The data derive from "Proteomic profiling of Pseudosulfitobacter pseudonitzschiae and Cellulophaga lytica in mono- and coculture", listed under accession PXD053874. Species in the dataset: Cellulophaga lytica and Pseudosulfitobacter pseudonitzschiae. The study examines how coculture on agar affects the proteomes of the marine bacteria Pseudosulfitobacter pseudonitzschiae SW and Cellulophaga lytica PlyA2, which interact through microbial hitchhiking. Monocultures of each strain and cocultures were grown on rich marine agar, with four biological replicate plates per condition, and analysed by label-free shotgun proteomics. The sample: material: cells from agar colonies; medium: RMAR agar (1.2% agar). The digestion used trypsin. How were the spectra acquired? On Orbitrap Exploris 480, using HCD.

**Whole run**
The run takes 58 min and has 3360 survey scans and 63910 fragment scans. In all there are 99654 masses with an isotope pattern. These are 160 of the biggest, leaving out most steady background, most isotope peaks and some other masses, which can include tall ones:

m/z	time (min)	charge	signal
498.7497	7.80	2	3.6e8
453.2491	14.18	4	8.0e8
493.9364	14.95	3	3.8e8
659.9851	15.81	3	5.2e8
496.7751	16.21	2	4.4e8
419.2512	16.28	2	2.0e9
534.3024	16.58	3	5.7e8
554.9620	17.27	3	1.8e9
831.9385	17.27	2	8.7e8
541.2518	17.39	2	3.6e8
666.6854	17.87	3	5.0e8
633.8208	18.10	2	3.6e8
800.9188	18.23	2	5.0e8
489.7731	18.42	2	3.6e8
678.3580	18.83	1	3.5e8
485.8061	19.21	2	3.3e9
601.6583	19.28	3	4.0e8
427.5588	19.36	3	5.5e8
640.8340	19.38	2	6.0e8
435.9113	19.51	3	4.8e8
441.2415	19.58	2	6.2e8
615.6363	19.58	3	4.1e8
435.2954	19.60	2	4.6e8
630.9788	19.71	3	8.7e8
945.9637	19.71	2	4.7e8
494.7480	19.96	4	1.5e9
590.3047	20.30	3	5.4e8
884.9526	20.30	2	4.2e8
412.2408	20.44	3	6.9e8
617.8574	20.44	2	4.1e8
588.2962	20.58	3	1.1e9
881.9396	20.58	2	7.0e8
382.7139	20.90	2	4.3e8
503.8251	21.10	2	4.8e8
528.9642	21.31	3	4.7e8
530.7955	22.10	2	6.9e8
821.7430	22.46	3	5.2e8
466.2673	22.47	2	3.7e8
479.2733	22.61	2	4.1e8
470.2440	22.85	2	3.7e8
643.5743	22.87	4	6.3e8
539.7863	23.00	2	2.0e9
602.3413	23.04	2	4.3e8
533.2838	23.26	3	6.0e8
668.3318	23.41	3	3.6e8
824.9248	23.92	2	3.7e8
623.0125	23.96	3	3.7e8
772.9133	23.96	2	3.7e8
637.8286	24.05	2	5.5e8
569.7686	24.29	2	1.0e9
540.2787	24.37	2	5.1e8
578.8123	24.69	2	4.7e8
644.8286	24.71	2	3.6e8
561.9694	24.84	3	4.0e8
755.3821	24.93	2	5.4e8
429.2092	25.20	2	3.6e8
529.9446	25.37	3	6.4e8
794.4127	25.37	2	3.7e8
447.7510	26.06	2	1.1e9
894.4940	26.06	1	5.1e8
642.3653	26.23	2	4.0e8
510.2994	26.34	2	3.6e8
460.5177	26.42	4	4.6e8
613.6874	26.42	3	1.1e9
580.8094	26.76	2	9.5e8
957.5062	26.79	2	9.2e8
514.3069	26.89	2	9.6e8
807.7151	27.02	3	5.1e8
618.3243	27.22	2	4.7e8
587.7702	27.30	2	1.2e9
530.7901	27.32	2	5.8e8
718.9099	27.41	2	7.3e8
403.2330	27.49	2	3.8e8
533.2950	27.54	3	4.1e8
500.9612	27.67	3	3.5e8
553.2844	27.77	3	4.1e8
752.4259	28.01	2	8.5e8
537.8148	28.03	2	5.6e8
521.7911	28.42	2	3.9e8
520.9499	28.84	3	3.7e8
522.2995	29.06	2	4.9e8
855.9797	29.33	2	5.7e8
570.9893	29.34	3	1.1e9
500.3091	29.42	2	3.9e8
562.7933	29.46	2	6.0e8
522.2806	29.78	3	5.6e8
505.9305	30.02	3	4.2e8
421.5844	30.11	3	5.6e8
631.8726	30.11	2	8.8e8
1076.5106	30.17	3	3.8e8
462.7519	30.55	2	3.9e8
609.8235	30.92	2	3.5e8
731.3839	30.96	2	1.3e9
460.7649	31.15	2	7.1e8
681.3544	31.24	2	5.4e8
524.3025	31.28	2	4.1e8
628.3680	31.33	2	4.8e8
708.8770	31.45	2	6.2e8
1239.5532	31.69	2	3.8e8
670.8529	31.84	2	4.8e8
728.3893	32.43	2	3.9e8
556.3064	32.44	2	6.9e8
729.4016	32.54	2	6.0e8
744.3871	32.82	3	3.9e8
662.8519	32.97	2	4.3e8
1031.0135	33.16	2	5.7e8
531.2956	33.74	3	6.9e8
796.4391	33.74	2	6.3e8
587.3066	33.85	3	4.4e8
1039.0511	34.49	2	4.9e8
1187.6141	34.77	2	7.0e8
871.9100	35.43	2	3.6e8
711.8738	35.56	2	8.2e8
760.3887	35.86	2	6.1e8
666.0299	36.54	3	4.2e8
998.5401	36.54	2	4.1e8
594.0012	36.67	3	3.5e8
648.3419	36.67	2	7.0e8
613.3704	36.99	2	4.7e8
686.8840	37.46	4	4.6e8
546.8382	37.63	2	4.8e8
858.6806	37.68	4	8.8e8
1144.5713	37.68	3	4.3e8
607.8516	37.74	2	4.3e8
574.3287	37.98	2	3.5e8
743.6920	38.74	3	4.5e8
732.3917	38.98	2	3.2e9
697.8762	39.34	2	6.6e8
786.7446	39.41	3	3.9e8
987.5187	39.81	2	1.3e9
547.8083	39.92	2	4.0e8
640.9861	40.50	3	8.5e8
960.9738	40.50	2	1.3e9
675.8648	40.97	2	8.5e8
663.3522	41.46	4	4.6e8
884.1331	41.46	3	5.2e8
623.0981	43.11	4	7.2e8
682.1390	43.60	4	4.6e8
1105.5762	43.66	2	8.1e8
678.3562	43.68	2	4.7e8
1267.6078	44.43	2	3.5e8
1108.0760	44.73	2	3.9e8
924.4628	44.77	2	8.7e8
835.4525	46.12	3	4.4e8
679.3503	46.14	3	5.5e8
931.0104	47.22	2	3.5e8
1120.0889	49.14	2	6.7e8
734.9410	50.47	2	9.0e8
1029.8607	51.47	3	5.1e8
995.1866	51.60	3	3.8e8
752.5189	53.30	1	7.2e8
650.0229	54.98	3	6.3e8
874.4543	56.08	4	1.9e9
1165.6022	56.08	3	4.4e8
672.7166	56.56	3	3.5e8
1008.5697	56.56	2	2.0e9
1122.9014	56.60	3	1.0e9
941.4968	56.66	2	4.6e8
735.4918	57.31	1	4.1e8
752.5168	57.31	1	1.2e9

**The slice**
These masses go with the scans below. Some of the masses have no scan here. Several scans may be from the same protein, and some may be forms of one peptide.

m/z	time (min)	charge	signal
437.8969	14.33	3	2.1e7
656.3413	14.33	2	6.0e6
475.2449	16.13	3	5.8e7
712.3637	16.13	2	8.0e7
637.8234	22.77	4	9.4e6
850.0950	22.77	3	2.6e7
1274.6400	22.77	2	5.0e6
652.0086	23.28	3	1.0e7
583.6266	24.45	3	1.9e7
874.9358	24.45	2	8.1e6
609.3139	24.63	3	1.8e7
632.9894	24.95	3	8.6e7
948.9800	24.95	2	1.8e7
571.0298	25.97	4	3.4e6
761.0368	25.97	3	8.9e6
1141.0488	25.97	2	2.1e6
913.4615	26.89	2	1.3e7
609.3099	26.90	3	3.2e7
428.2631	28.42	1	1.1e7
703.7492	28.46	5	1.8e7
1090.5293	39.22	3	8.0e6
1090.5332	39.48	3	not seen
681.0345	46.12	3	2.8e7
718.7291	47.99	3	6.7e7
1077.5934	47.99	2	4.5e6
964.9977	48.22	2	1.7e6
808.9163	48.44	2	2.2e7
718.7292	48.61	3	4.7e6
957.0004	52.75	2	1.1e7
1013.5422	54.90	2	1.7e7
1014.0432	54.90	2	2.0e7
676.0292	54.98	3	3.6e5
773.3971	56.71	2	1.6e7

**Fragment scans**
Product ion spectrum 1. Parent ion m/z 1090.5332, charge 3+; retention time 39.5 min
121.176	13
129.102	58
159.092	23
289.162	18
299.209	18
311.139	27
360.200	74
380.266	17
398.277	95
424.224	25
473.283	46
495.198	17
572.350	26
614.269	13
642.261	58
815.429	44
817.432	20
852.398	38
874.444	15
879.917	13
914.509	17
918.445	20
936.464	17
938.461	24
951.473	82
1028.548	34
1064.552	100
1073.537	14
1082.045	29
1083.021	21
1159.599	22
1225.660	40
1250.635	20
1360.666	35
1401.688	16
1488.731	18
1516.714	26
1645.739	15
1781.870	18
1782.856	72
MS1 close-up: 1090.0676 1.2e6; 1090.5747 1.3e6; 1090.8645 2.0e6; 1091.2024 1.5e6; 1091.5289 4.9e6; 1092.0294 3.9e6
Sequences that fit: {"HNDQFPLVIWQTGSGTQSNMNVNEVIANR": "firm, 99%"}
Peaks accounted for: {"159.092": "imm W", "289.162": "y2", "360.200": "y3", "473.283": "y4", "495.198": "b4", "572.350": "y5", "614.269": "a5", "642.261": "b5", "815.429": "y7", "852.398": "b7", "914.509": "y8", "951.473": "b8", "1028.548": "y9", "1064.552": "b9", "1159.599": "y10", "1250.635": "b10", "1360.666": "y12", "1488.731": "y13", "1781.870": "b16"}

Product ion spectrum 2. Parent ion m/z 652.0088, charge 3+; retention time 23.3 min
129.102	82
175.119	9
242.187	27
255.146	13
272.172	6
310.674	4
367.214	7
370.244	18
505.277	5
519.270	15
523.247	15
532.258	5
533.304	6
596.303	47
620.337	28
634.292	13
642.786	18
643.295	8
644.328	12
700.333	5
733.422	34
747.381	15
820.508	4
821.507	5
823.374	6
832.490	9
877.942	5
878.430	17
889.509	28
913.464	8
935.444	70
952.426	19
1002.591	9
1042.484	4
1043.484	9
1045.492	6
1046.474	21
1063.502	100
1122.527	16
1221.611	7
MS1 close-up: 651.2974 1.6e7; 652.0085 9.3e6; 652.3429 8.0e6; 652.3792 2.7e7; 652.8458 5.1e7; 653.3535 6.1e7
Sequences that fit: {"KAAAYTNCELGVLSTEKR": "good, 90%"}
Peaks accounted for: {"175.119": "y1", "310.674": "y5^2+", "367.214": "y6^2+", "505.277": "b5", "533.304": "y4", "620.337": "y5", "733.422": "y6", "823.374": "b8", "832.490": "y7", "877.942": "y16^2+", "889.509": "y8", "913.464": "y17^2+", "952.426": "b9", "1002.591": "y9", "1122.527": "b11"}

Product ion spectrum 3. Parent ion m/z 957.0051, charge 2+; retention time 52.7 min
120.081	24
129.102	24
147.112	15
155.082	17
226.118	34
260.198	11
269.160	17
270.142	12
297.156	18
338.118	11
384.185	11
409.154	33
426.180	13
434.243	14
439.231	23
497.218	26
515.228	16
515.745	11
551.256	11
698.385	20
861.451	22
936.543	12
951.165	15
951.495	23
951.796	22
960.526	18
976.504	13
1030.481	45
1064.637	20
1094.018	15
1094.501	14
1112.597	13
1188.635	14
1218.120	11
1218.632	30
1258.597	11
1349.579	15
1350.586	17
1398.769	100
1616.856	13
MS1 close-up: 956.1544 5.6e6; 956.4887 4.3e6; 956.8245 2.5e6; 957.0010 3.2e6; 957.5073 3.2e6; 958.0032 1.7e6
Sequences that fit: {"GPAASMPLDIVYGFAYLK": "good, 90%"}
Peaks accounted for: {"120.081": "imm F", "129.102": "y1-H2O", "147.112": "y1", "155.082": "b2", "226.118": "b3", "260.198": "y2", "269.160": "a4", "297.156": "b4", "384.185": "b5", "497.218": "b6-H2O", "515.228": "b6", "698.385": "y6", "861.451": "y7", "960.526": "y8", "1188.635": "y10", "1398.769": "y12", "1616.856": "y14"}

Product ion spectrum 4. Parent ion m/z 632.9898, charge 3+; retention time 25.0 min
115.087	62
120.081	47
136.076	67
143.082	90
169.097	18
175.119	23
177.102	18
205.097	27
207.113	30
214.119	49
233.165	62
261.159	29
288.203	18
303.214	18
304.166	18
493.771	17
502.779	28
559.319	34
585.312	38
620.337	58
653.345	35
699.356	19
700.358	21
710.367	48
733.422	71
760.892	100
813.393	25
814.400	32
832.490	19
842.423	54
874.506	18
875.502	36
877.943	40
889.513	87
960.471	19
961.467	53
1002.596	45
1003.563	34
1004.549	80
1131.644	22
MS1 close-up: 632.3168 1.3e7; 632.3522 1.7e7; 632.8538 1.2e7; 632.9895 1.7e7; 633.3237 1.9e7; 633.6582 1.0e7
Against scan 2, this peptide measures about 57.06 Da lighter. Recurring here: that scan's y1, y5, y6, y7, y8 and y9.
Sequences that fit: {"AAAYTNC[+71.0371]ELGVLSTEKR": "good, 90%"}
Peaks accounted for: {"115.087": "a2", "136.076": "imm Y", "143.082": "b2", "175.119": "y1", "214.119": "b3", "303.214": "y2", "620.337": "y5", "653.345": "y11^2+", "710.367": "y12^2+", "733.422": "y6", "760.892": "y13^2+", "832.490": "y7", "842.423": "y14^2+", "877.943": "y15^2+", "889.513": "y8", "1002.596": "y9", "1131.644": "y10"}
Looks chimeric with: GFVFNNPNAQR, charge 2, m/z 632.32; its peaks: b2 205.097, b3 304.166, y5 585.312, y6 699.356, y7 813.393, y8 960.471

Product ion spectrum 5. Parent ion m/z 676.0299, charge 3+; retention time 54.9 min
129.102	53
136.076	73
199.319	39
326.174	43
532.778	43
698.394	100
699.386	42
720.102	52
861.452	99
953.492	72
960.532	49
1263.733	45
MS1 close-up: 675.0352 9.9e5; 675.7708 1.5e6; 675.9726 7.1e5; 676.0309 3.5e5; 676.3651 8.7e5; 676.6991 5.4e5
Compared with scan 3, this peptide measures about 113.07 Da heavier. Shared peaks include scan 3's y6, y7 and y8.
Sequences that fit: {"IGPAASMPLDIVYGFAYLK": "tentative, 60%", "none of these": "tentative, 40%"}
Peaks accounted for: {"129.102": "y1-H2O", "136.076": "imm Y", "326.174": "int PLD", "698.394": "y6", "861.452": "y7", "953.492": "b10", "960.532": "y8"}

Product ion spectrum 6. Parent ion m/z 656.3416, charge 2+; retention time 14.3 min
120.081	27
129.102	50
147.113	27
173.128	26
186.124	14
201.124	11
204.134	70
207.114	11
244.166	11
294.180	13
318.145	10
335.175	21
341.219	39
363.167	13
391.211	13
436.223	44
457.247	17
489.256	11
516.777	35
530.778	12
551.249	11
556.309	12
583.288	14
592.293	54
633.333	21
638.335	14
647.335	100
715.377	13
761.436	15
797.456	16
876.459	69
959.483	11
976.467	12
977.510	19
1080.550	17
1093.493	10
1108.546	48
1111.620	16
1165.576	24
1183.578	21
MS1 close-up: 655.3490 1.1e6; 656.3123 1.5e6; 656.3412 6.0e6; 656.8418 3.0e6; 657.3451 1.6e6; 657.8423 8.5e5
Sequences that fit: {"SFRIEKDTMGK": "firm, 99%"}
Peaks accounted for: {"120.081": "imm F", "129.102": "y1-H2O", "147.113": "y1", "186.124": "y2-H2O", "204.134": "y2", "207.114": "a2", "318.145": "y3-NH3", "335.175": "y3", "391.211": "b3", "436.223": "y4", "489.256": "b8^2+", "530.778": "y9-NH3^2+", "551.249": "y5", "583.288": "b10^2+", "633.333": "b5", "647.335": "p-H2O^2+", "761.436": "b6", "876.459": "b7", "977.510": "b8", "1080.550": "a9", "1108.546": "b9", "1165.576": "b10"}

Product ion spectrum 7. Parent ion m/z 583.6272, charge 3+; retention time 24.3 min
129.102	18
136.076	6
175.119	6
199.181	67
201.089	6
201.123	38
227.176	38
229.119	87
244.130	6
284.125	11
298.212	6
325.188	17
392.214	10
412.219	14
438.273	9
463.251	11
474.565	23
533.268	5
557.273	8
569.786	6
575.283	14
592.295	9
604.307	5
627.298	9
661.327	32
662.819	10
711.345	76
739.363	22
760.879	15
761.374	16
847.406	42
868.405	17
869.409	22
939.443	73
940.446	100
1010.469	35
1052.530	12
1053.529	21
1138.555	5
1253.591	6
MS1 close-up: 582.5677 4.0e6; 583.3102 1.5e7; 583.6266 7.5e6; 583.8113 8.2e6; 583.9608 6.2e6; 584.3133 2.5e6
Sequences that fit: {"VEVPADKYWGAQTER": "firm, 99%"}
Peaks accounted for: {"136.076": "imm Y", "175.119": "y1", "201.123": "a2", "229.119": "b2", "244.130": "int DK", "284.125": "int PAD", "412.219": "int PADK", "474.565": "y12^3+", "533.268": "y4", "569.786": "y9^2+", "575.283": "int PADKY", "604.307": "y5", "627.298": "y10^2+", "661.327": "y6", "662.819": "y11^2+", "711.345": "y12^2+", "760.879": "y13^2+", "761.374": "y13^2+ M+1", "847.406": "y7", "1010.469": "y8", "1138.555": "y9", "1253.591": "y10"}
Looks chimeric with: ILAEFEASGTK, charge 2, m/z 583.31; its peaks: b2 227.176, b3 298.212, y4 392.214, y5 463.251, y6 592.295, y7 739.363, y8 868.405, y9 939.443, y10 1052.530

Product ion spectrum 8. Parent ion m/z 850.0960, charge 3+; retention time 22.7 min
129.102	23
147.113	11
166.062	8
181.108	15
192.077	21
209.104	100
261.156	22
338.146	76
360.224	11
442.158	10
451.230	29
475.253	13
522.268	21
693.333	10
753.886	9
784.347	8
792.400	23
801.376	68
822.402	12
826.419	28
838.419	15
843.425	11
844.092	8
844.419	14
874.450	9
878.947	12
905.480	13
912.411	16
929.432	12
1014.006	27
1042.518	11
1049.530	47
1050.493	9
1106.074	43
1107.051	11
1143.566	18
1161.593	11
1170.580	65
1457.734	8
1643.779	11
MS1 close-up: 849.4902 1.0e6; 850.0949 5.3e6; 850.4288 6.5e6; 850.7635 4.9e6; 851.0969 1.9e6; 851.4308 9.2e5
Sequences that fit: {"AHEIAGNVIGEGEKTIQPNDDVNK": "firm, 99%"}
Peaks accounted for: {"129.102": "y1-H2O", "147.113": "y1", "181.108": "a2", "209.104": "b2", "261.156": "y2", "338.146": "b3", "360.224": "y3", "442.158": "int PNDD", "451.230": "b4", "475.253": "y4", "522.268": "b5", "693.333": "b7", "753.886": "b15^2+", "784.347": "y7-NH3", "792.400": "b8", "801.376": "y7", "822.402": "y15^2+", "826.419": "y23^3+", "844.092": "p-H2O^3+", "844.419": "p-NH3^3+", "874.450": "b17^2+", "878.947": "y16^2+", "905.480": "b9", "912.411": "y8-NH3", "929.432": "y8", "1014.006": "y19^2+", "1042.518": "y9", "1049.530": "y20^2+", "1106.074": "y21^2+", "1143.566": "y10", "1161.593": "y22-H2O^2+", "1170.580": "y22^2+", "1457.734": "y13", "1643.779": "y15"}

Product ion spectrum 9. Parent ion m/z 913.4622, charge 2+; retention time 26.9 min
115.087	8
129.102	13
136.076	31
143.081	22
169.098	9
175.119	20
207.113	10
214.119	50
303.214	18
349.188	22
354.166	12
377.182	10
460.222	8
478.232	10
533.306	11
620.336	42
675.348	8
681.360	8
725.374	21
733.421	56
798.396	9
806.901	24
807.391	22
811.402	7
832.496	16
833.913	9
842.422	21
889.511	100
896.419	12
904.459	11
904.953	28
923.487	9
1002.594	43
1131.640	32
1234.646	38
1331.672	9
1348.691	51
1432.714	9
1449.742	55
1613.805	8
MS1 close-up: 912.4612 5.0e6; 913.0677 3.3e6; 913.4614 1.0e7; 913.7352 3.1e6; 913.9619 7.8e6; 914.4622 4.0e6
Relative to scan 4, this peptide measures about 71.04 Da lighter. Recurring here: scan 4's y1, y2, y5, y6, y7, y8, y9 and y10. Shifted by that mass, divided by the ion's charge: that scan's y13^2+ to 725.374, y14^2+ to 806.901, y15^2+ to 842.422.
Sequences that fit: {"AAAYTNCELGVLSTEKR": "good, 90%"}
Peaks accounted for: {"115.087": "a2", "136.076": "imm Y", "143.081": "b2", "175.119": "y1", "214.119": "b3", "303.214": "y2", "349.188": "a4", "377.182": "b4", "460.222": "b5-H2O", "478.232": "b5", "533.306": "y4", "620.336": "y5", "725.374": "y13^2+", "733.421": "y6", "798.396": "y14-NH3^2+", "806.901": "y14^2+", "832.496": "y7", "833.913": "y15-NH3^2+", "842.422": "y15^2+", "889.511": "y8", "904.459": "p-H2O^2+", "904.953": "p-NH3^2+", "1002.594": "y9", "1131.640": "y10", "1234.646": "y11", "1331.672": "y12-NH3", "1348.691": "y12", "1432.714": "y13-NH3", "1449.742": "y13"}

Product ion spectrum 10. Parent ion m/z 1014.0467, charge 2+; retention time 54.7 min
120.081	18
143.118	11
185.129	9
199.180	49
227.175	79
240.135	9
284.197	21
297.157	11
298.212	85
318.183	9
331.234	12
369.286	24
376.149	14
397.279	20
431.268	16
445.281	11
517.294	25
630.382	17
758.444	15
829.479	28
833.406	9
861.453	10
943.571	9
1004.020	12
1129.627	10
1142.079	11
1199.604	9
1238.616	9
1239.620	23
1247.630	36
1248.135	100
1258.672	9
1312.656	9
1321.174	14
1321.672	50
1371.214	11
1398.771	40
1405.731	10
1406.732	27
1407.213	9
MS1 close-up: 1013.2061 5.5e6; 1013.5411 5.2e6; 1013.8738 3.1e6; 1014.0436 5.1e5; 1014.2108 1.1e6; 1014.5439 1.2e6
Sequences that fit: {"IGPAASMPLDIVYGFAYLK at M+1": "tentative, 60%", "none of these": "tentative, 40%"}
Peaks accounted for: {"120.081": "imm F", "143.118": "a2", "861.453": "y7", "1398.771": "y12"}

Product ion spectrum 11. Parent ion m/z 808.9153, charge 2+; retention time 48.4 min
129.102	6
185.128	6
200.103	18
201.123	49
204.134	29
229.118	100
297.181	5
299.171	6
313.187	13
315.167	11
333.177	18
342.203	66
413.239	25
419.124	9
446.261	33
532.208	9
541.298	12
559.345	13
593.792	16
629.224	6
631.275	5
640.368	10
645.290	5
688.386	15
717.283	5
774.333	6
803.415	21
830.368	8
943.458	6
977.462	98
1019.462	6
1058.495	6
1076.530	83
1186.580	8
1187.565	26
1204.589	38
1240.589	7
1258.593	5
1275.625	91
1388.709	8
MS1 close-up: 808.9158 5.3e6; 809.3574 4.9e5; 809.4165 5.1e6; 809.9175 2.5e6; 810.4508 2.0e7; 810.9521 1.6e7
Sequences that fit: {"DLIAQVC[+71.0371]DEILEGK": "good, 90%"}
Peaks accounted for: {"129.102": "y1-H2O", "185.128": "int IA", "200.103": "int AQ", "201.123": "a2", "204.134": "y2", "229.118": "b2", "299.171": "int AQV", "313.187": "int IAQ", "315.167": "y3-H2O", "333.177": "y3", "342.203": "b3", "413.239": "b4", "419.124": "int C[+71.0371]DE", "446.261": "y4", "532.208": "int C[+71.0371]DEI", "541.298": "b5", "559.345": "y5", "593.792": "y10-H2O^2+", "640.368": "b6", "688.386": "y6", "803.415": "y7", "977.462": "y8", "1076.530": "y9", "1186.580": "y10-H2O", "1187.565": "y10-NH3", "1204.589": "y10", "1258.593": "y11-NH3", "1275.625": "y11", "1388.709": "y12"}

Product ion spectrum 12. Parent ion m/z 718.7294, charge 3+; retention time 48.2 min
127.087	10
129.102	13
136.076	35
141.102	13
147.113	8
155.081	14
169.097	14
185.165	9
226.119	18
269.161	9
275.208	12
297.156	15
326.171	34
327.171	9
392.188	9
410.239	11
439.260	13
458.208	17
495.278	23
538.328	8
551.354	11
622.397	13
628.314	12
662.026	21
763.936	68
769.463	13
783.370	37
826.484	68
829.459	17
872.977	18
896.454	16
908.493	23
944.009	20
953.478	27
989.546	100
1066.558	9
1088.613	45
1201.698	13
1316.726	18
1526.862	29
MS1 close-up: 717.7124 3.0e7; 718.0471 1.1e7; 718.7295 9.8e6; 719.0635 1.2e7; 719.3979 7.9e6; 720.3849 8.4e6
Sequences that fit: {"IGPAASMPLDIVYGFAYLKK": "firm, 99%"}
Peaks accounted for: {"127.087": "int GP-CO", "129.102": "y1-H2O", "136.076": "imm Y", "141.102": "int PA-CO", "147.113": "y1", "155.081": "int GP", "169.097": "int PA", "226.119": "int GPA", "275.208": "y2", "297.156": "int GPAA", "326.171": "int PLD", "410.239": "b5", "458.208": "int PAASM", "495.278": "y8^2+", "538.328": "int PLDIV", "551.354": "y4", "622.397": "y5", "628.314": "b7", "662.026": "y18^3+", "763.936": "y13^2+", "769.463": "y6", "826.484": "y7", "829.459": "y14^2+", "872.977": "y15^2+", "908.493": "y16^2+", "944.009": "y17^2+", "953.478": "b10", "989.546": "y8", "1066.558": "b11", "1088.613": "y9", "1201.698": "y10", "1316.726": "y11", "1526.862": "y13"}

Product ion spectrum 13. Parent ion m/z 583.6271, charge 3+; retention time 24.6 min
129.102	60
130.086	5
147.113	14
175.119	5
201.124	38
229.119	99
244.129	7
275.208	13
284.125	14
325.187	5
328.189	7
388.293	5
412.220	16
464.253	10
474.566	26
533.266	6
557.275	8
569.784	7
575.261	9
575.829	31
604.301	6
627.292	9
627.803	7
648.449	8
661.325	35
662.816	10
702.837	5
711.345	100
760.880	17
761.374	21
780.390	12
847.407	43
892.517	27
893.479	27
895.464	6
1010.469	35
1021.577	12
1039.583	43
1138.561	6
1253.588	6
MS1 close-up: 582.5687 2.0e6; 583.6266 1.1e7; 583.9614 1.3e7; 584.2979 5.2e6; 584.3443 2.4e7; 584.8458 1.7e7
Same precursor as scan 7 and at about the same time. Recurring here: scan 7's y9, y9^2+, y10, y10^2+, y11^2+, y12^2+, y12^3+ and y13^2+.
Sequences that fit: {"VEVPADKYWGAQTER": "firm, 99%"}
Peaks accounted for: {"175.119": "y1", "201.124": "a2", "229.119": "b2", "244.129": "int DK", "284.125": "int PAD", "328.189": "b3", "412.220": "int PADK", "474.566": "y12^3+", "533.266": "y4", "569.784": "y9^2+", "604.301": "y5", "627.292": "y10^2+", "661.325": "y6", "662.816": "y11^2+", "702.837": "y12-NH3^2+", "711.345": "y12^2+", "760.880": "y13^2+", "847.407": "y7", "1010.469": "y8", "1138.561": "y9", "1253.588": "y10"}
Looks chimeric with: KFEDFLIKK, charge 2, m/z 584.34; its peaks: y1 147.113, y2 275.208, y3 388.293, b6 780.390, y7 892.517, b7 893.479, b8 1021.577, y8 1039.583

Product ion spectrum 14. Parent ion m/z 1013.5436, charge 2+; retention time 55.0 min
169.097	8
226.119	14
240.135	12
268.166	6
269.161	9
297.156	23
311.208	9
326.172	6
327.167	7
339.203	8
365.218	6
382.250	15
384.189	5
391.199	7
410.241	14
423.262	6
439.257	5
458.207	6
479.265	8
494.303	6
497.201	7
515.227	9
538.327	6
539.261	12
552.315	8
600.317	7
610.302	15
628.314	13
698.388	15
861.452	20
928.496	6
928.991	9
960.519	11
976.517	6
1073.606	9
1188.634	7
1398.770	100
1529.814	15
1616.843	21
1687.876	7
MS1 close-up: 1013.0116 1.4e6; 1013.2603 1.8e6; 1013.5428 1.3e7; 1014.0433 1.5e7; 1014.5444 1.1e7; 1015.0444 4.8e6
Compared with scan 3, the neutral mass is about 113.08 Da heavier. The peaks in common include scan 3's y6, y7, y8, y10, y12 and y14. Shifted by that mass: scan 3's b2 to 268.166 (b3 here), b3 to 339.203 (b4 here), b4 to 410.241 (b5 here), b6 to 628.314 (b7 here).
Sequences that fit: {"IGPAASMPLDIVYGFAYLK": "firm, 99%"}
Peaks accounted for: {"169.097": "int PA", "226.119": "int GPA", "240.135": "int PAA", "268.166": "b3", "297.156": "int GPAA", "311.208": "a4", "326.172": "int PLD", "327.167": "int PAAS", "339.203": "b4", "410.241": "b5", "423.262": "y3", "439.257": "int PLDI", "458.207": "int PAASM", "479.265": "b6-H2O", "494.303": "y4", "538.327": "int PLDIV", "600.317": "a7", "610.302": "b7-H2O", "628.314": "b7", "698.388": "y6", "861.452": "y7", "928.496": "y17^2+", "928.991": "y17^2+ M+1", "960.519": "y8", "1073.606": "y9", "1188.634": "y10", "1398.770": "y12", "1529.814": "y13", "1616.843": "y14", "1687.876": "y15"}

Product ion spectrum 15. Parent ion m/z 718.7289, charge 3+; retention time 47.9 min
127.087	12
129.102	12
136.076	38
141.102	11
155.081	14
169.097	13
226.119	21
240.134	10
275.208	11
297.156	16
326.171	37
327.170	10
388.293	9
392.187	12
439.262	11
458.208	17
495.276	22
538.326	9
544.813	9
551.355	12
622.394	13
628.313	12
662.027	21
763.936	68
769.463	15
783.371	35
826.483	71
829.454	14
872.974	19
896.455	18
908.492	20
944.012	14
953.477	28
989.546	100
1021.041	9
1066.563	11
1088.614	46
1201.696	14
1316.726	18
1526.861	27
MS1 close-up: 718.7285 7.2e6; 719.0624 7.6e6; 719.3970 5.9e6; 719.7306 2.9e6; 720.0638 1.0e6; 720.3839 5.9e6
Same precursor as scan 12 and at about the same time. The peaks in common include that scan's y11, y13, y13^2+, y14^2+, y15^2+, y16^2+, y17^2+ and y18^3+.
Sequences that fit: {"IGPAASMPLDIVYGFAYLKK": "firm, 99%"}
Peaks accounted for: {"127.087": "int GP-CO", "129.102": "y1-H2O", "136.076": "imm Y", "141.102": "int PA-CO", "155.081": "int GP", "169.097": "int PA", "226.119": "int GPA", "240.134": "int PAA", "275.208": "y2", "297.156": "int GPAA", "326.171": "int PLD", "388.293": "y3", "458.208": "int PAASM", "495.276": "y8^2+", "538.326": "int PLDIV", "544.813": "y9^2+", "551.355": "y4", "622.394": "y5", "628.313": "b7", "662.027": "y18^3+", "763.936": "y13^2+", "769.463": "y6", "826.483": "y7", "829.454": "y14^2+", "872.974": "y15^2+", "908.492": "y16^2+", "944.012": "y17^2+", "953.477": "b10", "989.546": "y8", "1021.041": "y19^2+", "1066.563": "b11", "1088.614": "y9", "1201.696": "y10", "1316.726": "y11", "1526.861": "y13"}

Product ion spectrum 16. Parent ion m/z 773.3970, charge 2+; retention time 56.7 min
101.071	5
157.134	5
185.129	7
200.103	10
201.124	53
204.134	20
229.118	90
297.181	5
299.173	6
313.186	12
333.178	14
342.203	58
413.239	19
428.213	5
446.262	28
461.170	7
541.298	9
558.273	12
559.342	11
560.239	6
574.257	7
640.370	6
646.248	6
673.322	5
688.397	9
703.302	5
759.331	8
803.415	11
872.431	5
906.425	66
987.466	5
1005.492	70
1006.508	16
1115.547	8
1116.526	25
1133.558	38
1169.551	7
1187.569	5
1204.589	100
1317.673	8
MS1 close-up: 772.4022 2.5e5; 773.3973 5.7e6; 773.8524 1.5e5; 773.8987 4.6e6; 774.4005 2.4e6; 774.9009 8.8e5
Compared with scan 11, this peptide measures about 71.04 Da lighter. The peaks in common include scan 11's b4, b5, b6, y2, y3, y4, y5 and y7. Moved by the same mass: that scan's y8 to 906.425, y9 to 1005.492, y10 to 1133.558, y11 to 1204.589, y12 to 1317.673.
Sequences that fit: {"DLIAQVCDEILEGK": "good, 90%"}
Peaks accounted for: {"101.071": "imm Q", "157.134": "int IA-CO", "185.129": "int IA", "200.103": "int AQ", "201.124": "a2", "204.134": "y2", "229.118": "b2", "299.173": "int AQV", "313.186": "int IAQ", "333.178": "y3", "342.203": "b3", "413.239": "b4", "446.262": "y4", "461.170": "int CDEI", "541.298": "b5", "558.273": "y10-H2O^2+", "559.342": "y5", "640.370": "b6", "803.415": "y7", "906.425": "y8", "1005.492": "y9", "1115.547": "y10-H2O", "1116.526": "y10-NH3", "1133.558": "y10", "1187.569": "y11-NH3", "1204.589": "y11", "1317.673": "y12"}

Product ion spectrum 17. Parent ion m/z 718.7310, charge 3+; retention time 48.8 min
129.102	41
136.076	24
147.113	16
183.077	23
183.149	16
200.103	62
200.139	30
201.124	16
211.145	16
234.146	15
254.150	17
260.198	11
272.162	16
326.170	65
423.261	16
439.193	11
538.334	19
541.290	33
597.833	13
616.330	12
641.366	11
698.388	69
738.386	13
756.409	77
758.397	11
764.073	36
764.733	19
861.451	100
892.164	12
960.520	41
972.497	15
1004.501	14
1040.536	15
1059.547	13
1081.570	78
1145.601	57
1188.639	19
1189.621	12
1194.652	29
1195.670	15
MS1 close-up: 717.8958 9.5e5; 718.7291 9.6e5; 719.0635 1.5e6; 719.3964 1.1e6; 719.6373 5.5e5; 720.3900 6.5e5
Compared with scan 14, the neutral mass is about 128.10 Da heavier. Recurring here: scan 14's y3, y6, y7, y8 and y10. Shifted by that mass: that scan's b5 to 538.334 (b6 here), b7 to 756.409 (b8 here).
Sequences that fit: {"KIGPAASMPLDIVYGFAYLK": "firm, 99%"}
Peaks accounted for: {"129.102": "y1-H2O", "136.076": "imm Y", "147.113": "y1", "183.149": "int PL-CO", "211.145": "int PL", "260.198": "y2", "326.170": "int PLD", "423.261": "y3", "538.334": "b6", "541.290": "b11^2+", "597.833": "b12^2+", "641.366": "y5", "698.388": "y6", "756.409": "b8", "861.451": "y7", "960.520": "y8", "1081.570": "b11", "1188.639": "y10", "1194.652": "b12"}

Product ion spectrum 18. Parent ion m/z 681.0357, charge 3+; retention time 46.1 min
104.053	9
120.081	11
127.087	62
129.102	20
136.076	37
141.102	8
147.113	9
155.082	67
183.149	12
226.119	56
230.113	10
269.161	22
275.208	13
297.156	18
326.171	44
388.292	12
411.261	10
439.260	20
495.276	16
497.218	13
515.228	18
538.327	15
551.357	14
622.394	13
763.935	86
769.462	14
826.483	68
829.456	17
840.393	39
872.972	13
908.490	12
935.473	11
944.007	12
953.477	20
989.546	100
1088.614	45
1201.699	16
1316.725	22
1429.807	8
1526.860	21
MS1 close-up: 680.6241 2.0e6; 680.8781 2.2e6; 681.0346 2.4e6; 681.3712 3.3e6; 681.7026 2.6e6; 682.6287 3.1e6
Relative to scan 15, the neutral mass is about 113.08 Da lighter. Shared peaks include scan 15's y10, y11, y13, y13^2+, y14^2+, y15^2+, y16^2+ and y17^2+. Moved by the same mass: that scan's b7 to 515.228 (b6 here), b10 to 840.393 (b9 here), b11 to 953.477 (b10 here).
Sequences that fit: {"GPAASMPLDIVYGFAYLKK": "firm, 99%"}
Peaks accounted for: {"104.053": "imm M", "120.081": "imm F", "127.087": "a2", "129.102": "y1-H2O", "136.076": "imm Y", "147.113": "y1", "155.082": "b2", "226.119": "b3", "230.113": "int AAS", "269.161": "a4", "275.208": "y2", "297.156": "b4", "326.171": "int PLD", "388.292": "y3", "495.276": "y8^2+", "497.218": "b6-H2O", "515.228": "b6", "538.327": "int PLDIV", "551.357": "y4", "622.394": "y5", "763.935": "y13^2+", "769.462": "y6", "826.483": "y7", "829.456": "y14^2+", "840.393": "b9", "872.972": "y15^2+", "908.490": "y16^2+", "935.473": "b10-H2O", "944.007": "y17^2+", "953.477": "b10", "989.546": "y8", "1088.614": "y9", "1201.699": "y10", "1316.725": "y11", "1429.807": "y12", "1526.860": "y13"}

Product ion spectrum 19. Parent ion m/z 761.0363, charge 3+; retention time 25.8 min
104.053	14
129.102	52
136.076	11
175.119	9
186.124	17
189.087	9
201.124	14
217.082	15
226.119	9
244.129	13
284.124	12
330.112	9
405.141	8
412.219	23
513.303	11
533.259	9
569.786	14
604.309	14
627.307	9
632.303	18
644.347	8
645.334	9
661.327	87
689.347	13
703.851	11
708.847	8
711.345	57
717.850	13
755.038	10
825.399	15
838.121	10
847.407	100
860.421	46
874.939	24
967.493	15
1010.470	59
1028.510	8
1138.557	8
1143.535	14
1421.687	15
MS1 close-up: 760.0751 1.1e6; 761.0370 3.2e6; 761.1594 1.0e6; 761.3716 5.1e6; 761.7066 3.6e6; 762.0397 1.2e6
Relative to scan 7, this peptide measures about 532.23 Da heavier. Recurring here: scan 7's y1, y5, y6, y7, y8, y9, y9^2+ and y12^2+.
Sequences that fit: {"DTMGKVEVPADKYWGAQTER": "firm, 99%"}
Peaks accounted for: {"104.053": "imm M", "136.076": "imm Y", "175.119": "y1", "186.124": "int GK", "189.087": "a2", "217.082": "b2", "244.129": "int DK", "284.124": "int PAD", "330.112": "b3-H2O", "405.141": "b4", "412.219": "int PADK", "569.786": "y9^2+", "604.309": "y5", "632.303": "b6", "645.334": "y17^3+", "661.327": "y6", "708.847": "b13-H2O^2+", "711.345": "y12^2+", "717.850": "b13^2+", "755.038": "p-H2O^3+", "825.399": "y14^2+", "847.407": "y7", "860.421": "b8", "874.939": "y15^2+", "967.493": "y17^2+", "1010.470": "y8", "1028.510": "b10", "1138.557": "y9", "1143.535": "b11", "1421.687": "y12"}

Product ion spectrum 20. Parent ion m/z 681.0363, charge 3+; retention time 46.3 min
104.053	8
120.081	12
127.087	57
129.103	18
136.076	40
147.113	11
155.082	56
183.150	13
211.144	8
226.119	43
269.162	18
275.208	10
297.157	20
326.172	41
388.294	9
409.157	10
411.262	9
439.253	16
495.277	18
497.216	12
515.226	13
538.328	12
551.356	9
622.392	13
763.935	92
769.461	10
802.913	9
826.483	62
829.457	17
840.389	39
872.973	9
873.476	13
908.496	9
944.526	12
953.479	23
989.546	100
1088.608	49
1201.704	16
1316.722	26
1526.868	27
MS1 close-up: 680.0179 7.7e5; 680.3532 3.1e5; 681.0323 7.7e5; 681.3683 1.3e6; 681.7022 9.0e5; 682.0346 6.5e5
The same precursor as scan 18 and at about the same time. The peaks in common include scan 18's y9, y10, y11, y13, y13^2+, y14^2+, y15^2+ and y16^2+.
Sequences that fit: {"GPAASMPLDIVYGFAYLKK": "firm, 99%"}
Peaks accounted for: {"104.053": "imm M", "120.081": "imm F", "127.087": "a2", "129.103": "y1-H2O", "136.076": "imm Y", "147.113": "y1", "155.082": "b2", "183.150": "int PL-CO", "211.144": "int PL", "226.119": "b3", "269.162": "a4", "275.208": "y2", "297.157": "b4", "326.172": "int PLD", "388.294": "y3", "439.253": "int PLDI", "495.277": "y8^2+", "497.216": "b6-H2O", "515.226": "b6", "551.356": "y4", "622.392": "y5", "763.935": "y13^2+", "769.461": "y6", "826.483": "y7", "829.457": "y14^2+", "840.389": "b9", "872.973": "y15^2+", "873.476": "y15^2+ M+1", "908.496": "y16^2+", "953.479": "b10", "989.546": "y8", "1088.608": "y9", "1201.704": "y10", "1316.722": "y11", "1526.868": "y13"}

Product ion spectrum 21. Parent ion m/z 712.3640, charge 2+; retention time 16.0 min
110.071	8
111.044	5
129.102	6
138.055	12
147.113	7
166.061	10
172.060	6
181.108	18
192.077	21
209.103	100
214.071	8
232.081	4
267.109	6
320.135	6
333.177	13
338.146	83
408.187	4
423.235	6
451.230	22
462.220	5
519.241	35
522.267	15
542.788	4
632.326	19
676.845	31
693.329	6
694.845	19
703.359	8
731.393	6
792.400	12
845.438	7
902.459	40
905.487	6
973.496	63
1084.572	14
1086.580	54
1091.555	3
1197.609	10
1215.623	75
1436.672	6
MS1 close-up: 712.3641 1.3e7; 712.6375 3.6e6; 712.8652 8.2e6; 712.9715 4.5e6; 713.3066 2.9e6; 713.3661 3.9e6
Relative to scan 8, the neutral mass is about 1124.55 Da lighter. Recurring here: that scan's b2, b3, b4, b5, b7, b8, b9 and y1. Moved by the same mass: scan 8's y13 to 333.177 (y3 here).
Sequences that fit: {"AHEIAGNVIGEGEK": "firm, 99%"}
Peaks accounted for: {"110.071": "imm H", "129.102": "y1-H2O", "147.113": "y1", "181.108": "a2", "209.103": "b2", "267.109": "int HE", "320.135": "b3-H2O", "333.177": "y3", "338.146": "b3", "423.235": "a4", "451.230": "b4", "462.220": "y4", "519.241": "y5", "522.267": "b5", "632.326": "y6", "676.845": "y13^2+", "693.329": "b7", "703.359": "p-H2O^2+", "731.393": "y7", "792.400": "b8", "845.438": "y8", "902.459": "y9", "905.487": "b9", "973.496": "y10", "1086.580": "y11", "1091.555": "b11", "1197.609": "y12-H2O", "1215.623": "y12"}

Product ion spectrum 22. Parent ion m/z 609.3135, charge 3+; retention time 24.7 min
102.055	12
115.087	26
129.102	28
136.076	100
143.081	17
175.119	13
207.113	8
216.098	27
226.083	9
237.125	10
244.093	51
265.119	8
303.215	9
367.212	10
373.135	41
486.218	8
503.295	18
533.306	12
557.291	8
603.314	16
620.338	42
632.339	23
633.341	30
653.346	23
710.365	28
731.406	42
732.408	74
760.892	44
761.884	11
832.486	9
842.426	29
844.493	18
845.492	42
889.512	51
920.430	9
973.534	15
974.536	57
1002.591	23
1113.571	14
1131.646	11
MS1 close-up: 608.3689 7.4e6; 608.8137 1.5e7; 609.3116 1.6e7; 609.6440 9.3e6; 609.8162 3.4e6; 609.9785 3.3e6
Against scan 4, this peptide measures about 71.03 Da lighter. Shared peaks include that scan's y7, y8, y9, y10, y11^2+, y12^2+, y13^2+ and y14^2+.
Sequences that fit: {"AAYTNC[+71.0371]ELGVLSTEKR": "good, 90%"}
Peaks accounted for: {"102.055": "imm E", "115.087": "a2", "136.076": "imm Y", "143.081": "b2", "175.119": "y1", "216.098": "int TN", "237.125": "int YT-CO", "265.119": "int YT", "303.215": "y2", "367.212": "y6^2+", "533.306": "y4", "603.314": "p-H2O^3+", "620.338": "y5", "653.346": "y11^2+", "710.365": "y12^2+", "760.892": "y13^2+", "832.486": "y7", "842.426": "y14^2+", "889.512": "y8", "1002.591": "y9", "1131.646": "y10"}

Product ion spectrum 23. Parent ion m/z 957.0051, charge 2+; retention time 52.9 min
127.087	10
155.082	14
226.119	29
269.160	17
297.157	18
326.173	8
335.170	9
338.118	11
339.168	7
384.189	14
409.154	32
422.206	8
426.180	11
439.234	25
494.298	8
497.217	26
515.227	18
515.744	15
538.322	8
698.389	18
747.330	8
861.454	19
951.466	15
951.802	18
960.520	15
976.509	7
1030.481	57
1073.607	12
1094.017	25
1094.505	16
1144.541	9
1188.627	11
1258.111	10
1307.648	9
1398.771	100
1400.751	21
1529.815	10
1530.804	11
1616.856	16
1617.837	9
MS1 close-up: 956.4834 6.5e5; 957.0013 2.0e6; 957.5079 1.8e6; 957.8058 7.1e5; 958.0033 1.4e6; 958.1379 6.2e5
Same precursor as scan 3 and at about the same time. Shared peaks include scan 3's b5, b6, y6, y7, y8, y10, y12 and y14.
Sequences that fit: {"GPAASMPLDIVYGFAYLK": "good, 90%"}
Peaks accounted for: {"127.087": "a2", "155.082": "b2", "226.119": "b3", "269.160": "a4", "297.157": "b4", "326.173": "int PLD", "384.189": "b5", "494.298": "y4", "497.217": "b6-H2O", "515.227": "b6", "538.322": "int PLDIV", "698.389": "y6", "861.454": "y7", "960.520": "y8", "1073.607": "y9", "1188.627": "y10", "1398.771": "y12", "1529.815": "y13", "1616.856": "y14"}

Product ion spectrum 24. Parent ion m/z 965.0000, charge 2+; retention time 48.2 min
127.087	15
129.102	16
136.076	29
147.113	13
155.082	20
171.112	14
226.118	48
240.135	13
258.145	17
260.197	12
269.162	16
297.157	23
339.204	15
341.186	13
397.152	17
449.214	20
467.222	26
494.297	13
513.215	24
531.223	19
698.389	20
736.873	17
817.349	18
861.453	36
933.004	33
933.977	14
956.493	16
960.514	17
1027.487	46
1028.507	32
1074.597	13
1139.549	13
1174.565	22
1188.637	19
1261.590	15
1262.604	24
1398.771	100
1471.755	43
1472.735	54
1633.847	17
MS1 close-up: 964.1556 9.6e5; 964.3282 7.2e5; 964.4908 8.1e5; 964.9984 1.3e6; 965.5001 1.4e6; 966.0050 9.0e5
Against scan 3, this peptide measures about 15.99 Da heavier. The peaks in common include that scan's b4, y1, y2, y6, y7, y8, y10 and y12. Shifted by that mass: that scan's b6 to 531.223.
Sequences that fit: {"GPAASM(+15.99)PLDIVYGFAYLK": "firm, 99%"}
Peaks accounted for: {"127.087": "a2", "129.102": "y1-H2O", "136.076": "imm Y", "147.113": "y1", "155.082": "b2", "226.118": "b3", "240.135": "int PAA", "260.197": "y2", "269.162": "a4", "297.157": "b4", "467.222": "b6-CH4SO", "494.297": "y4", "513.215": "b6-H2O", "531.223": "b6", "698.389": "y6", "861.453": "y7", "933.004": "p-CH4SO^2+", "956.493": "p-NH3^2+", "960.514": "y8", "1188.637": "y10", "1398.771": "y12"}

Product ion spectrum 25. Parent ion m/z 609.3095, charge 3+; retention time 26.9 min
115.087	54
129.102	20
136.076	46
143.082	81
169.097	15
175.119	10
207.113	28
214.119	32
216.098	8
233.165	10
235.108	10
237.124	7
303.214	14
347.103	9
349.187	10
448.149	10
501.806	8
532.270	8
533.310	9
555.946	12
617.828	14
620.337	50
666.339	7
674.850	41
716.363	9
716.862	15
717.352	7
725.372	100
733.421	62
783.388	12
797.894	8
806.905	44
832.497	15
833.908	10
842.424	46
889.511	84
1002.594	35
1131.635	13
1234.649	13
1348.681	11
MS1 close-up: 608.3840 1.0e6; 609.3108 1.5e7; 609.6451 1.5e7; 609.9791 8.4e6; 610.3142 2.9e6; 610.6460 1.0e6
The same neutral mass as scan 9, in a different charge state and at about the same time. Shared peaks include that scan's y8, y9, y10, y11, y12, y13^2+, y14^2+ and y15^2+.
Sequences that fit: {"AAAYTNCELGVLSTEKR": "good, 90%"}
Peaks accounted for: {"115.087": "a2", "136.076": "imm Y", "143.082": "b2", "175.119": "y1", "207.113": "int AY-CO", "214.119": "b3", "216.098": "int TN", "235.108": "int AY", "303.214": "y2", "347.103": "int NCE", "448.149": "int TNCE", "501.806": "y9^2+", "533.310": "y4", "617.828": "y11^2+", "620.337": "y5", "666.339": "y12-NH3^2+", "674.850": "y12^2+", "716.363": "y13-H2O^2+", "716.862": "y13-NH3^2+", "725.372": "y13^2+", "733.421": "y6", "797.894": "y14-H2O^2+", "806.905": "y14^2+", "832.497": "y7", "833.908": "y15-NH3^2+", "842.424": "y15^2+", "889.511": "y8", "1002.594": "y9", "1131.635": "y10", "1234.649": "y11", "1348.681": "y12"}

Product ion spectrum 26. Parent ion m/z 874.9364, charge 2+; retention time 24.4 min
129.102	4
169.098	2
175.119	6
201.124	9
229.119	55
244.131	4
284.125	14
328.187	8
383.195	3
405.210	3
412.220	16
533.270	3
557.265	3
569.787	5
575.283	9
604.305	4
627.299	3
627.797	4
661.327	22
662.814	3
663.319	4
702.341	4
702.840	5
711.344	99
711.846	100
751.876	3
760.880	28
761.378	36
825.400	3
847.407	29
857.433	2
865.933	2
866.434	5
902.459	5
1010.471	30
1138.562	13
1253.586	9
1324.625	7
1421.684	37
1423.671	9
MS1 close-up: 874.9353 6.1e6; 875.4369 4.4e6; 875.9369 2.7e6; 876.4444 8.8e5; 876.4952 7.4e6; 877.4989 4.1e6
Same neutral mass as scan 13, in a different charge state and at about the same time. Shared peaks include that scan's y8, y9, y9^2+, y10, y10^2+, y11^2+, y12^2+ and y13^2+.
Sequences that fit: {"VEVPADKYWGAQTER": "firm, 99%"}
Peaks accounted for: {"169.098": "int PA", "175.119": "y1", "201.124": "a2", "229.119": "b2", "244.131": "int DK", "284.125": "int PAD", "328.187": "b3", "383.195": "int VPAD", "405.210": "y3", "412.220": "int PADK", "533.270": "y4", "569.787": "y9^2+", "575.283": "int PADKY", "604.305": "y5", "627.299": "y10^2+", "627.797": "y10^2+ M+1", "661.327": "y6", "662.814": "y11^2+", "663.319": "y11^2+ M+1", "702.341": "y12-H2O^2+", "702.840": "y12-H2O^2+ M+1", "711.344": "y12^2+", "711.846": "y12^2+ M+1", "751.876": "y13-H2O^2+", "760.880": "y13^2+", "761.378": "y13^2+ M+1", "825.400": "y14^2+", "847.407": "y7", "865.933": "p-H2O^2+", "866.434": "p-H2O^2+ M+1", "902.459": "b8", "1010.471": "y8", "1138.562": "y9", "1253.586": "y10", "1324.625": "y11", "1421.684": "y12"}

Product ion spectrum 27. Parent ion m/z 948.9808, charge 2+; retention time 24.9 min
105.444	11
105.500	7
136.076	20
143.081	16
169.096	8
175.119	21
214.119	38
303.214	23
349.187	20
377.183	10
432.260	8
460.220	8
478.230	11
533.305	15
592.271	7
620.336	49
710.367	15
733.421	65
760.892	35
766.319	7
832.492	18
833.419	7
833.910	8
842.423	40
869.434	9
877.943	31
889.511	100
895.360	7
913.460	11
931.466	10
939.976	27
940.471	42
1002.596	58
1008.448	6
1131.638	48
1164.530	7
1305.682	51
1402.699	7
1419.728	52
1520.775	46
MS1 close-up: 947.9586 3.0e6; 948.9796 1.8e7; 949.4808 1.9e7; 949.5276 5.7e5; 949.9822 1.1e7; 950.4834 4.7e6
Same neutral mass as scan 4, at another charge and at about the same time. The peaks in common include scan 4's y7, y8, y9, y10, y12^2+, y13^2+, y14^2+ and y15^2+.
Sequences that fit: {"AAAYTNC[+71.0371]ELGVLSTEKR": "good, 90%"}
Peaks accounted for: {"136.076": "imm Y", "143.081": "b2", "175.119": "y1", "214.119": "b3", "303.214": "y2", "349.187": "a4", "377.183": "b4", "432.260": "y3", "460.220": "b5-H2O", "478.230": "b5", "533.305": "y4", "592.271": "b6", "620.336": "y5", "710.367": "y12^2+", "733.421": "y6", "760.892": "y13^2+", "766.319": "b7", "832.492": "y7", "833.419": "y14-H2O^2+", "833.910": "y14-NH3^2+", "842.423": "y14^2+", "869.434": "y15-NH3^2+", "877.943": "y15^2+", "889.511": "y8", "895.360": "b8", "913.460": "y16^2+", "939.976": "p-H2O^2+", "940.471": "p-NH3^2+", "1002.596": "y9", "1008.448": "b9", "1131.638": "y10", "1164.530": "b11", "1305.682": "y11", "1402.699": "y12-NH3", "1419.728": "y12", "1520.775": "y13"}

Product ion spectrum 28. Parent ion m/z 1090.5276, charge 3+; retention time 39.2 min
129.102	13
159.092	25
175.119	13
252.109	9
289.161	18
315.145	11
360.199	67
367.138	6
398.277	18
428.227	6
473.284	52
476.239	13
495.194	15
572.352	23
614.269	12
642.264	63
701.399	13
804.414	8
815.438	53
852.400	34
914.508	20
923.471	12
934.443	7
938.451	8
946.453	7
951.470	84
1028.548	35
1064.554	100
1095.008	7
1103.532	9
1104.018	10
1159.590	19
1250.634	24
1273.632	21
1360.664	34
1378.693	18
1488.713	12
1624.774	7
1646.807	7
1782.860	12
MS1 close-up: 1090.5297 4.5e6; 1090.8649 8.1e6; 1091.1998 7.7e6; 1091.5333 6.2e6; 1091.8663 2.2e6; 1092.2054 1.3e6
The same precursor as scan 1 and at about the same time. Recurring here: scan 1's y4, y5, y7, y8, y9, y10, y12 and y13.
Sequences that fit: {"HNDQFPLVIWQTGSGTQSNMNVNEVIANR": "good, 90%"}
Peaks accounted for: {"159.092": "imm W", "175.119": "y1", "252.109": "b2", "289.161": "y2", "315.145": "int WQ", "360.199": "y3", "367.138": "b3", "428.227": "int IWQ", "473.284": "y4", "476.239": "b8^2+", "495.194": "b4", "572.352": "y5", "614.269": "a5", "642.264": "b5", "701.399": "y6", "815.438": "y7", "852.400": "b7", "914.508": "y8", "923.471": "a8", "934.443": "b8-NH3", "946.453": "y18^2+", "951.470": "b8", "1028.548": "y9", "1064.554": "b9", "1095.008": "y20-NH3^2+", "1159.590": "y10", "1250.634": "b10", "1273.632": "y11", "1360.664": "y12", "1378.693": "b11", "1488.713": "y13", "1646.807": "y15"}

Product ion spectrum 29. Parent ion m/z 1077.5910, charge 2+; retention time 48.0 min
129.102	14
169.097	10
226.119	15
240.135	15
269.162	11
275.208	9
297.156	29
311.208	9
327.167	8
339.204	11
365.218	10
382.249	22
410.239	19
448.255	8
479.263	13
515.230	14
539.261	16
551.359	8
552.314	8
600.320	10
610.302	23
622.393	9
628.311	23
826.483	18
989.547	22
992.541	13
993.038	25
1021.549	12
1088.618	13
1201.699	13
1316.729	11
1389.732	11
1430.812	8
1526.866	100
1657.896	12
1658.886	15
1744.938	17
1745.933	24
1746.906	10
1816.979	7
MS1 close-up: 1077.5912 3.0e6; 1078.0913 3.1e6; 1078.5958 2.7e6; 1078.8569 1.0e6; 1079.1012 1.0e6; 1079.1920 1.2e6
Same neutral mass as scan 12, at another charge and at about the same time. Shared peaks include that scan's y4, y5, y7, y8, y9, y10, y11 and y13.
Sequences that fit: {"IGPAASMPLDIVYGFAYLKK": "firm, 99%"}
Peaks accounted for: {"129.102": "y1-H2O", "169.097": "int PA", "226.119": "int GPA", "240.135": "int PAA", "275.208": "y2", "297.156": "int GPAA", "311.208": "a4", "327.167": "int PAAS", "339.204": "b4", "410.239": "b5", "479.263": "b6-H2O", "551.359": "y4", "600.320": "a7", "610.302": "b7-H2O", "622.393": "y5", "628.311": "b7", "826.483": "y7", "989.547": "y8", "992.541": "y18^2+", "993.038": "y18^2+ M+1", "1088.618": "y9", "1201.699": "y10", "1316.729": "y11", "1526.866": "y13", "1657.896": "y14", "1658.886": "y14 M+1", "1744.938": "y15", "1745.933": "y15 M+1"}

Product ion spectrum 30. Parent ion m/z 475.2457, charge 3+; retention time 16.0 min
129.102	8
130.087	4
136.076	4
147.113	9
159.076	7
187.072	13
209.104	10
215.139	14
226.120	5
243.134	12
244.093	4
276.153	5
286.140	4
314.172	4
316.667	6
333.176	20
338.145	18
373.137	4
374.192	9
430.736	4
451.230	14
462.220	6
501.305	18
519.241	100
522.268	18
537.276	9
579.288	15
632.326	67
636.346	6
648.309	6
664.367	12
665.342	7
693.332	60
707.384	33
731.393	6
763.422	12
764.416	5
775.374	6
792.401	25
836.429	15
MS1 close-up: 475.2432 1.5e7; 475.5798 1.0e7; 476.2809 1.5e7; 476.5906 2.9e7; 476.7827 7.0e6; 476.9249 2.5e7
Same neutral mass as scan 21, at another charge and at about the same time. The peaks in common include that scan's b7, b8, y1, y3, y4, y5, y6 and y7.
Sequences that fit: {"AHEIAGNVIGEGEK": "firm, 99%"}
Peaks accounted for: {"129.102": "y1-H2O", "130.087": "y1-NH3", "147.113": "y1", "159.076": "int GE-CO", "187.072": "int GE", "209.104": "b2", "226.120": "b4^2+", "244.093": "int GEG", "276.153": "y2", "316.667": "y6^2+", "333.176": "y3", "338.145": "b3", "373.137": "int GEGE", "451.230": "b4", "462.220": "y4", "519.241": "y5", "522.268": "b5", "537.276": "b11-H2O^2+", "579.288": "b6", "632.326": "y6", "665.342": "a7", "693.332": "b7", "731.393": "y7", "775.374": "b8-NH3", "792.401": "b8"}
Looks chimeric with: IEAVQYAR, charge 2, m/z 475.26; its peaks: b2 243.134, b3 314.172, y5 636.346, y6 707.384, y7 836.429

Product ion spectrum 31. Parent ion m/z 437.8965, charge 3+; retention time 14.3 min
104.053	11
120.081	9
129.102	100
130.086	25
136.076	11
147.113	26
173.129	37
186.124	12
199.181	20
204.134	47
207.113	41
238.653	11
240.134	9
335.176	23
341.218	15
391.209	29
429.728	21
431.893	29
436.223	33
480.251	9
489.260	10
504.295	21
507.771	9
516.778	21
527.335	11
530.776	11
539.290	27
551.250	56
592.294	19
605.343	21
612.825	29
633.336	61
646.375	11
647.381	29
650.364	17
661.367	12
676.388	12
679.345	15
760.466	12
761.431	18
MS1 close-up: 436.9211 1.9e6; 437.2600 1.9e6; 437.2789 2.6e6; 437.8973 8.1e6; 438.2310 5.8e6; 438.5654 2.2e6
Same neutral mass as scan 6, in a different charge state and at about the same time. The peaks in common include scan 6's b5, b6, b8^2+, y1, y2, y3, y4 and y5.
Sequences that fit: {"SFRIEKDTMGK": "firm, 99%"}
Peaks accounted for: {"104.053": "imm M", "120.081": "imm F", "129.102": "y1-H2O", "130.086": "y1-NH3", "147.113": "y1", "186.124": "y2-H2O", "204.134": "y2", "207.113": "a2", "335.176": "y3", "391.209": "b3", "429.728": "b7-H2O^2+", "431.893": "p-H2O^3+", "436.223": "y4", "480.251": "b8-H2O^2+", "489.260": "b8^2+", "504.295": "b4", "530.776": "y9-NH3^2+", "539.290": "y9^2+", "551.250": "y5", "605.343": "a5", "612.825": "y10^2+", "633.336": "b5", "679.345": "y6", "761.431": "b6"}

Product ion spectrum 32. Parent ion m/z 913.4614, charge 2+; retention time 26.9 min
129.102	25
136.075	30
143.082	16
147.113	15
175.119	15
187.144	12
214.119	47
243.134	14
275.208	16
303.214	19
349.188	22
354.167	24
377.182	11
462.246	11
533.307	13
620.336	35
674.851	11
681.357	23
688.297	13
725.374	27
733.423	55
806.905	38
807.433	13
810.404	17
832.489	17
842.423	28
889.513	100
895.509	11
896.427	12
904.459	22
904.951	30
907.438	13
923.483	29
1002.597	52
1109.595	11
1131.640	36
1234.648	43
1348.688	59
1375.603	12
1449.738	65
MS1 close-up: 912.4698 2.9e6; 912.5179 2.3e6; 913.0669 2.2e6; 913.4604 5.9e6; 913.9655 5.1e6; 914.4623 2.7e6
The same neutral mass as scan 25, in a different charge state and at about the same time. The peaks in common include scan 25's y9, y10, y11, y12, y12^2+, y13^2+, y14^2+ and y15^2+.
Sequences that fit: {"AAAYTNCELGVLSTEKR": "good, 90%"}
Peaks accounted for: {"136.075": "imm Y", "143.082": "b2", "175.119": "y1", "214.119": "b3", "243.134": "int EL", "303.214": "y2", "349.188": "a4", "377.182": "b4", "533.307": "y4", "620.336": "y5", "674.851": "y12^2+", "725.374": "y13^2+", "733.423": "y6", "806.905": "y14^2+", "832.489": "y7", "842.423": "y15^2+", "889.513": "y8", "904.459": "p-H2O^2+", "904.951": "p-NH3^2+", "1002.597": "y9", "1131.640": "y10", "1234.648": "y11", "1348.688": "y12", "1449.738": "y13"}

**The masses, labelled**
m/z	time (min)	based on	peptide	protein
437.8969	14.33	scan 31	SFRIEKDTMGK	fumC
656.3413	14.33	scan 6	SFRIEKDTMGK	fumC
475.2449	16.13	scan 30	AHEIAGNVIGEGEK	fumC
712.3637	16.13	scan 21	AHEIAGNVIGEGEK	fumC
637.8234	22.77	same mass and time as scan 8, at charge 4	AHEIAGNVIGEGEKTIQPNDDVNK	fumC
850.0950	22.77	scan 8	AHEIAGNVIGEGEKTIQPNDDVNK	fumC
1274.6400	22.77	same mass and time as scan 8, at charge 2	AHEIAGNVIGEGEKTIQPNDDVNK	fumC
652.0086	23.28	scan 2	KAAAYTNCELGVLSTEKR	fumC
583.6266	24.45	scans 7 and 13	VEVPADKYWGAQTER	fumC
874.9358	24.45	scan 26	VEVPADKYWGAQTER	fumC
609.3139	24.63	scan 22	AAYTNC[+71.0371]ELGVLSTEKR	fumC
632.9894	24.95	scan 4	AAAYTNC[+71.0371]ELGVLSTEKR	fumC
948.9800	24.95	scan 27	AAAYTNC[+71.0371]ELGVLSTEKR	fumC
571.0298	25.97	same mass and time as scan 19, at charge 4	DTMGKVEVPADKYWGAQTER	fumC
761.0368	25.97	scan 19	DTMGKVEVPADKYWGAQTER	fumC
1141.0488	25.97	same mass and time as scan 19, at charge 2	DTMGKVEVPADKYWGAQTER	fumC
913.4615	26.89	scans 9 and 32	AAAYTNCELGVLSTEKR	fumC
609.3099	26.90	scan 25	AAAYTNCELGVLSTEKR	fumC
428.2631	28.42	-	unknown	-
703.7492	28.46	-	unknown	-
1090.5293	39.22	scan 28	HNDQFPLVIWQTGSGTQSNMNVNEVIANR	fumC
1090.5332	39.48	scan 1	HNDQFPLVIWQTGSGTQSNMNVNEVIANR	fumC
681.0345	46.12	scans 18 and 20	GPAASMPLDIVYGFAYLKK	fumC
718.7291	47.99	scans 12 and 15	IGPAASMPLDIVYGFAYLKK	fumC
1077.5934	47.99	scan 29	IGPAASMPLDIVYGFAYLKK	fumC
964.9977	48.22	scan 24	GPAASM(+15.99)PLDIVYGFAYLK	fumC
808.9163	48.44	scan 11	DLIAQVC[+71.0371]DEILEGK	fumC
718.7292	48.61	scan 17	KIGPAASMPLDIVYGFAYLK	fumC
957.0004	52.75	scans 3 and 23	GPAASMPLDIVYGFAYLK	fumC
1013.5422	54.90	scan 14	IGPAASMPLDIVYGFAYLK	fumC
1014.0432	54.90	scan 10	IGPAASMPLDIVYGFAYLK at M+1 (uncertain)	fumC, if the peptide is right
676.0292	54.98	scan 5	IGPAASMPLDIVYGFAYLK (uncertain)	fumC, if the peptide is right
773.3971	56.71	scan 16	DLIAQVCDEILEGK	fumC

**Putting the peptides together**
- Scans 1, 2, 3, 4, 6, 7, 8, 9, 11, 12, 13, 14, 15, 16, 17, 18, 19, 20, 21, 22, 23, 24, 25, 26, 27, 28, 29, 30, 31 and 32: 15 peptides of Fumarate hydratase class II (fumC, F0RAG1). These scans cover residues 2-27 and 33-137 of its 465 residues. Scans 5 and 10 may belong here too.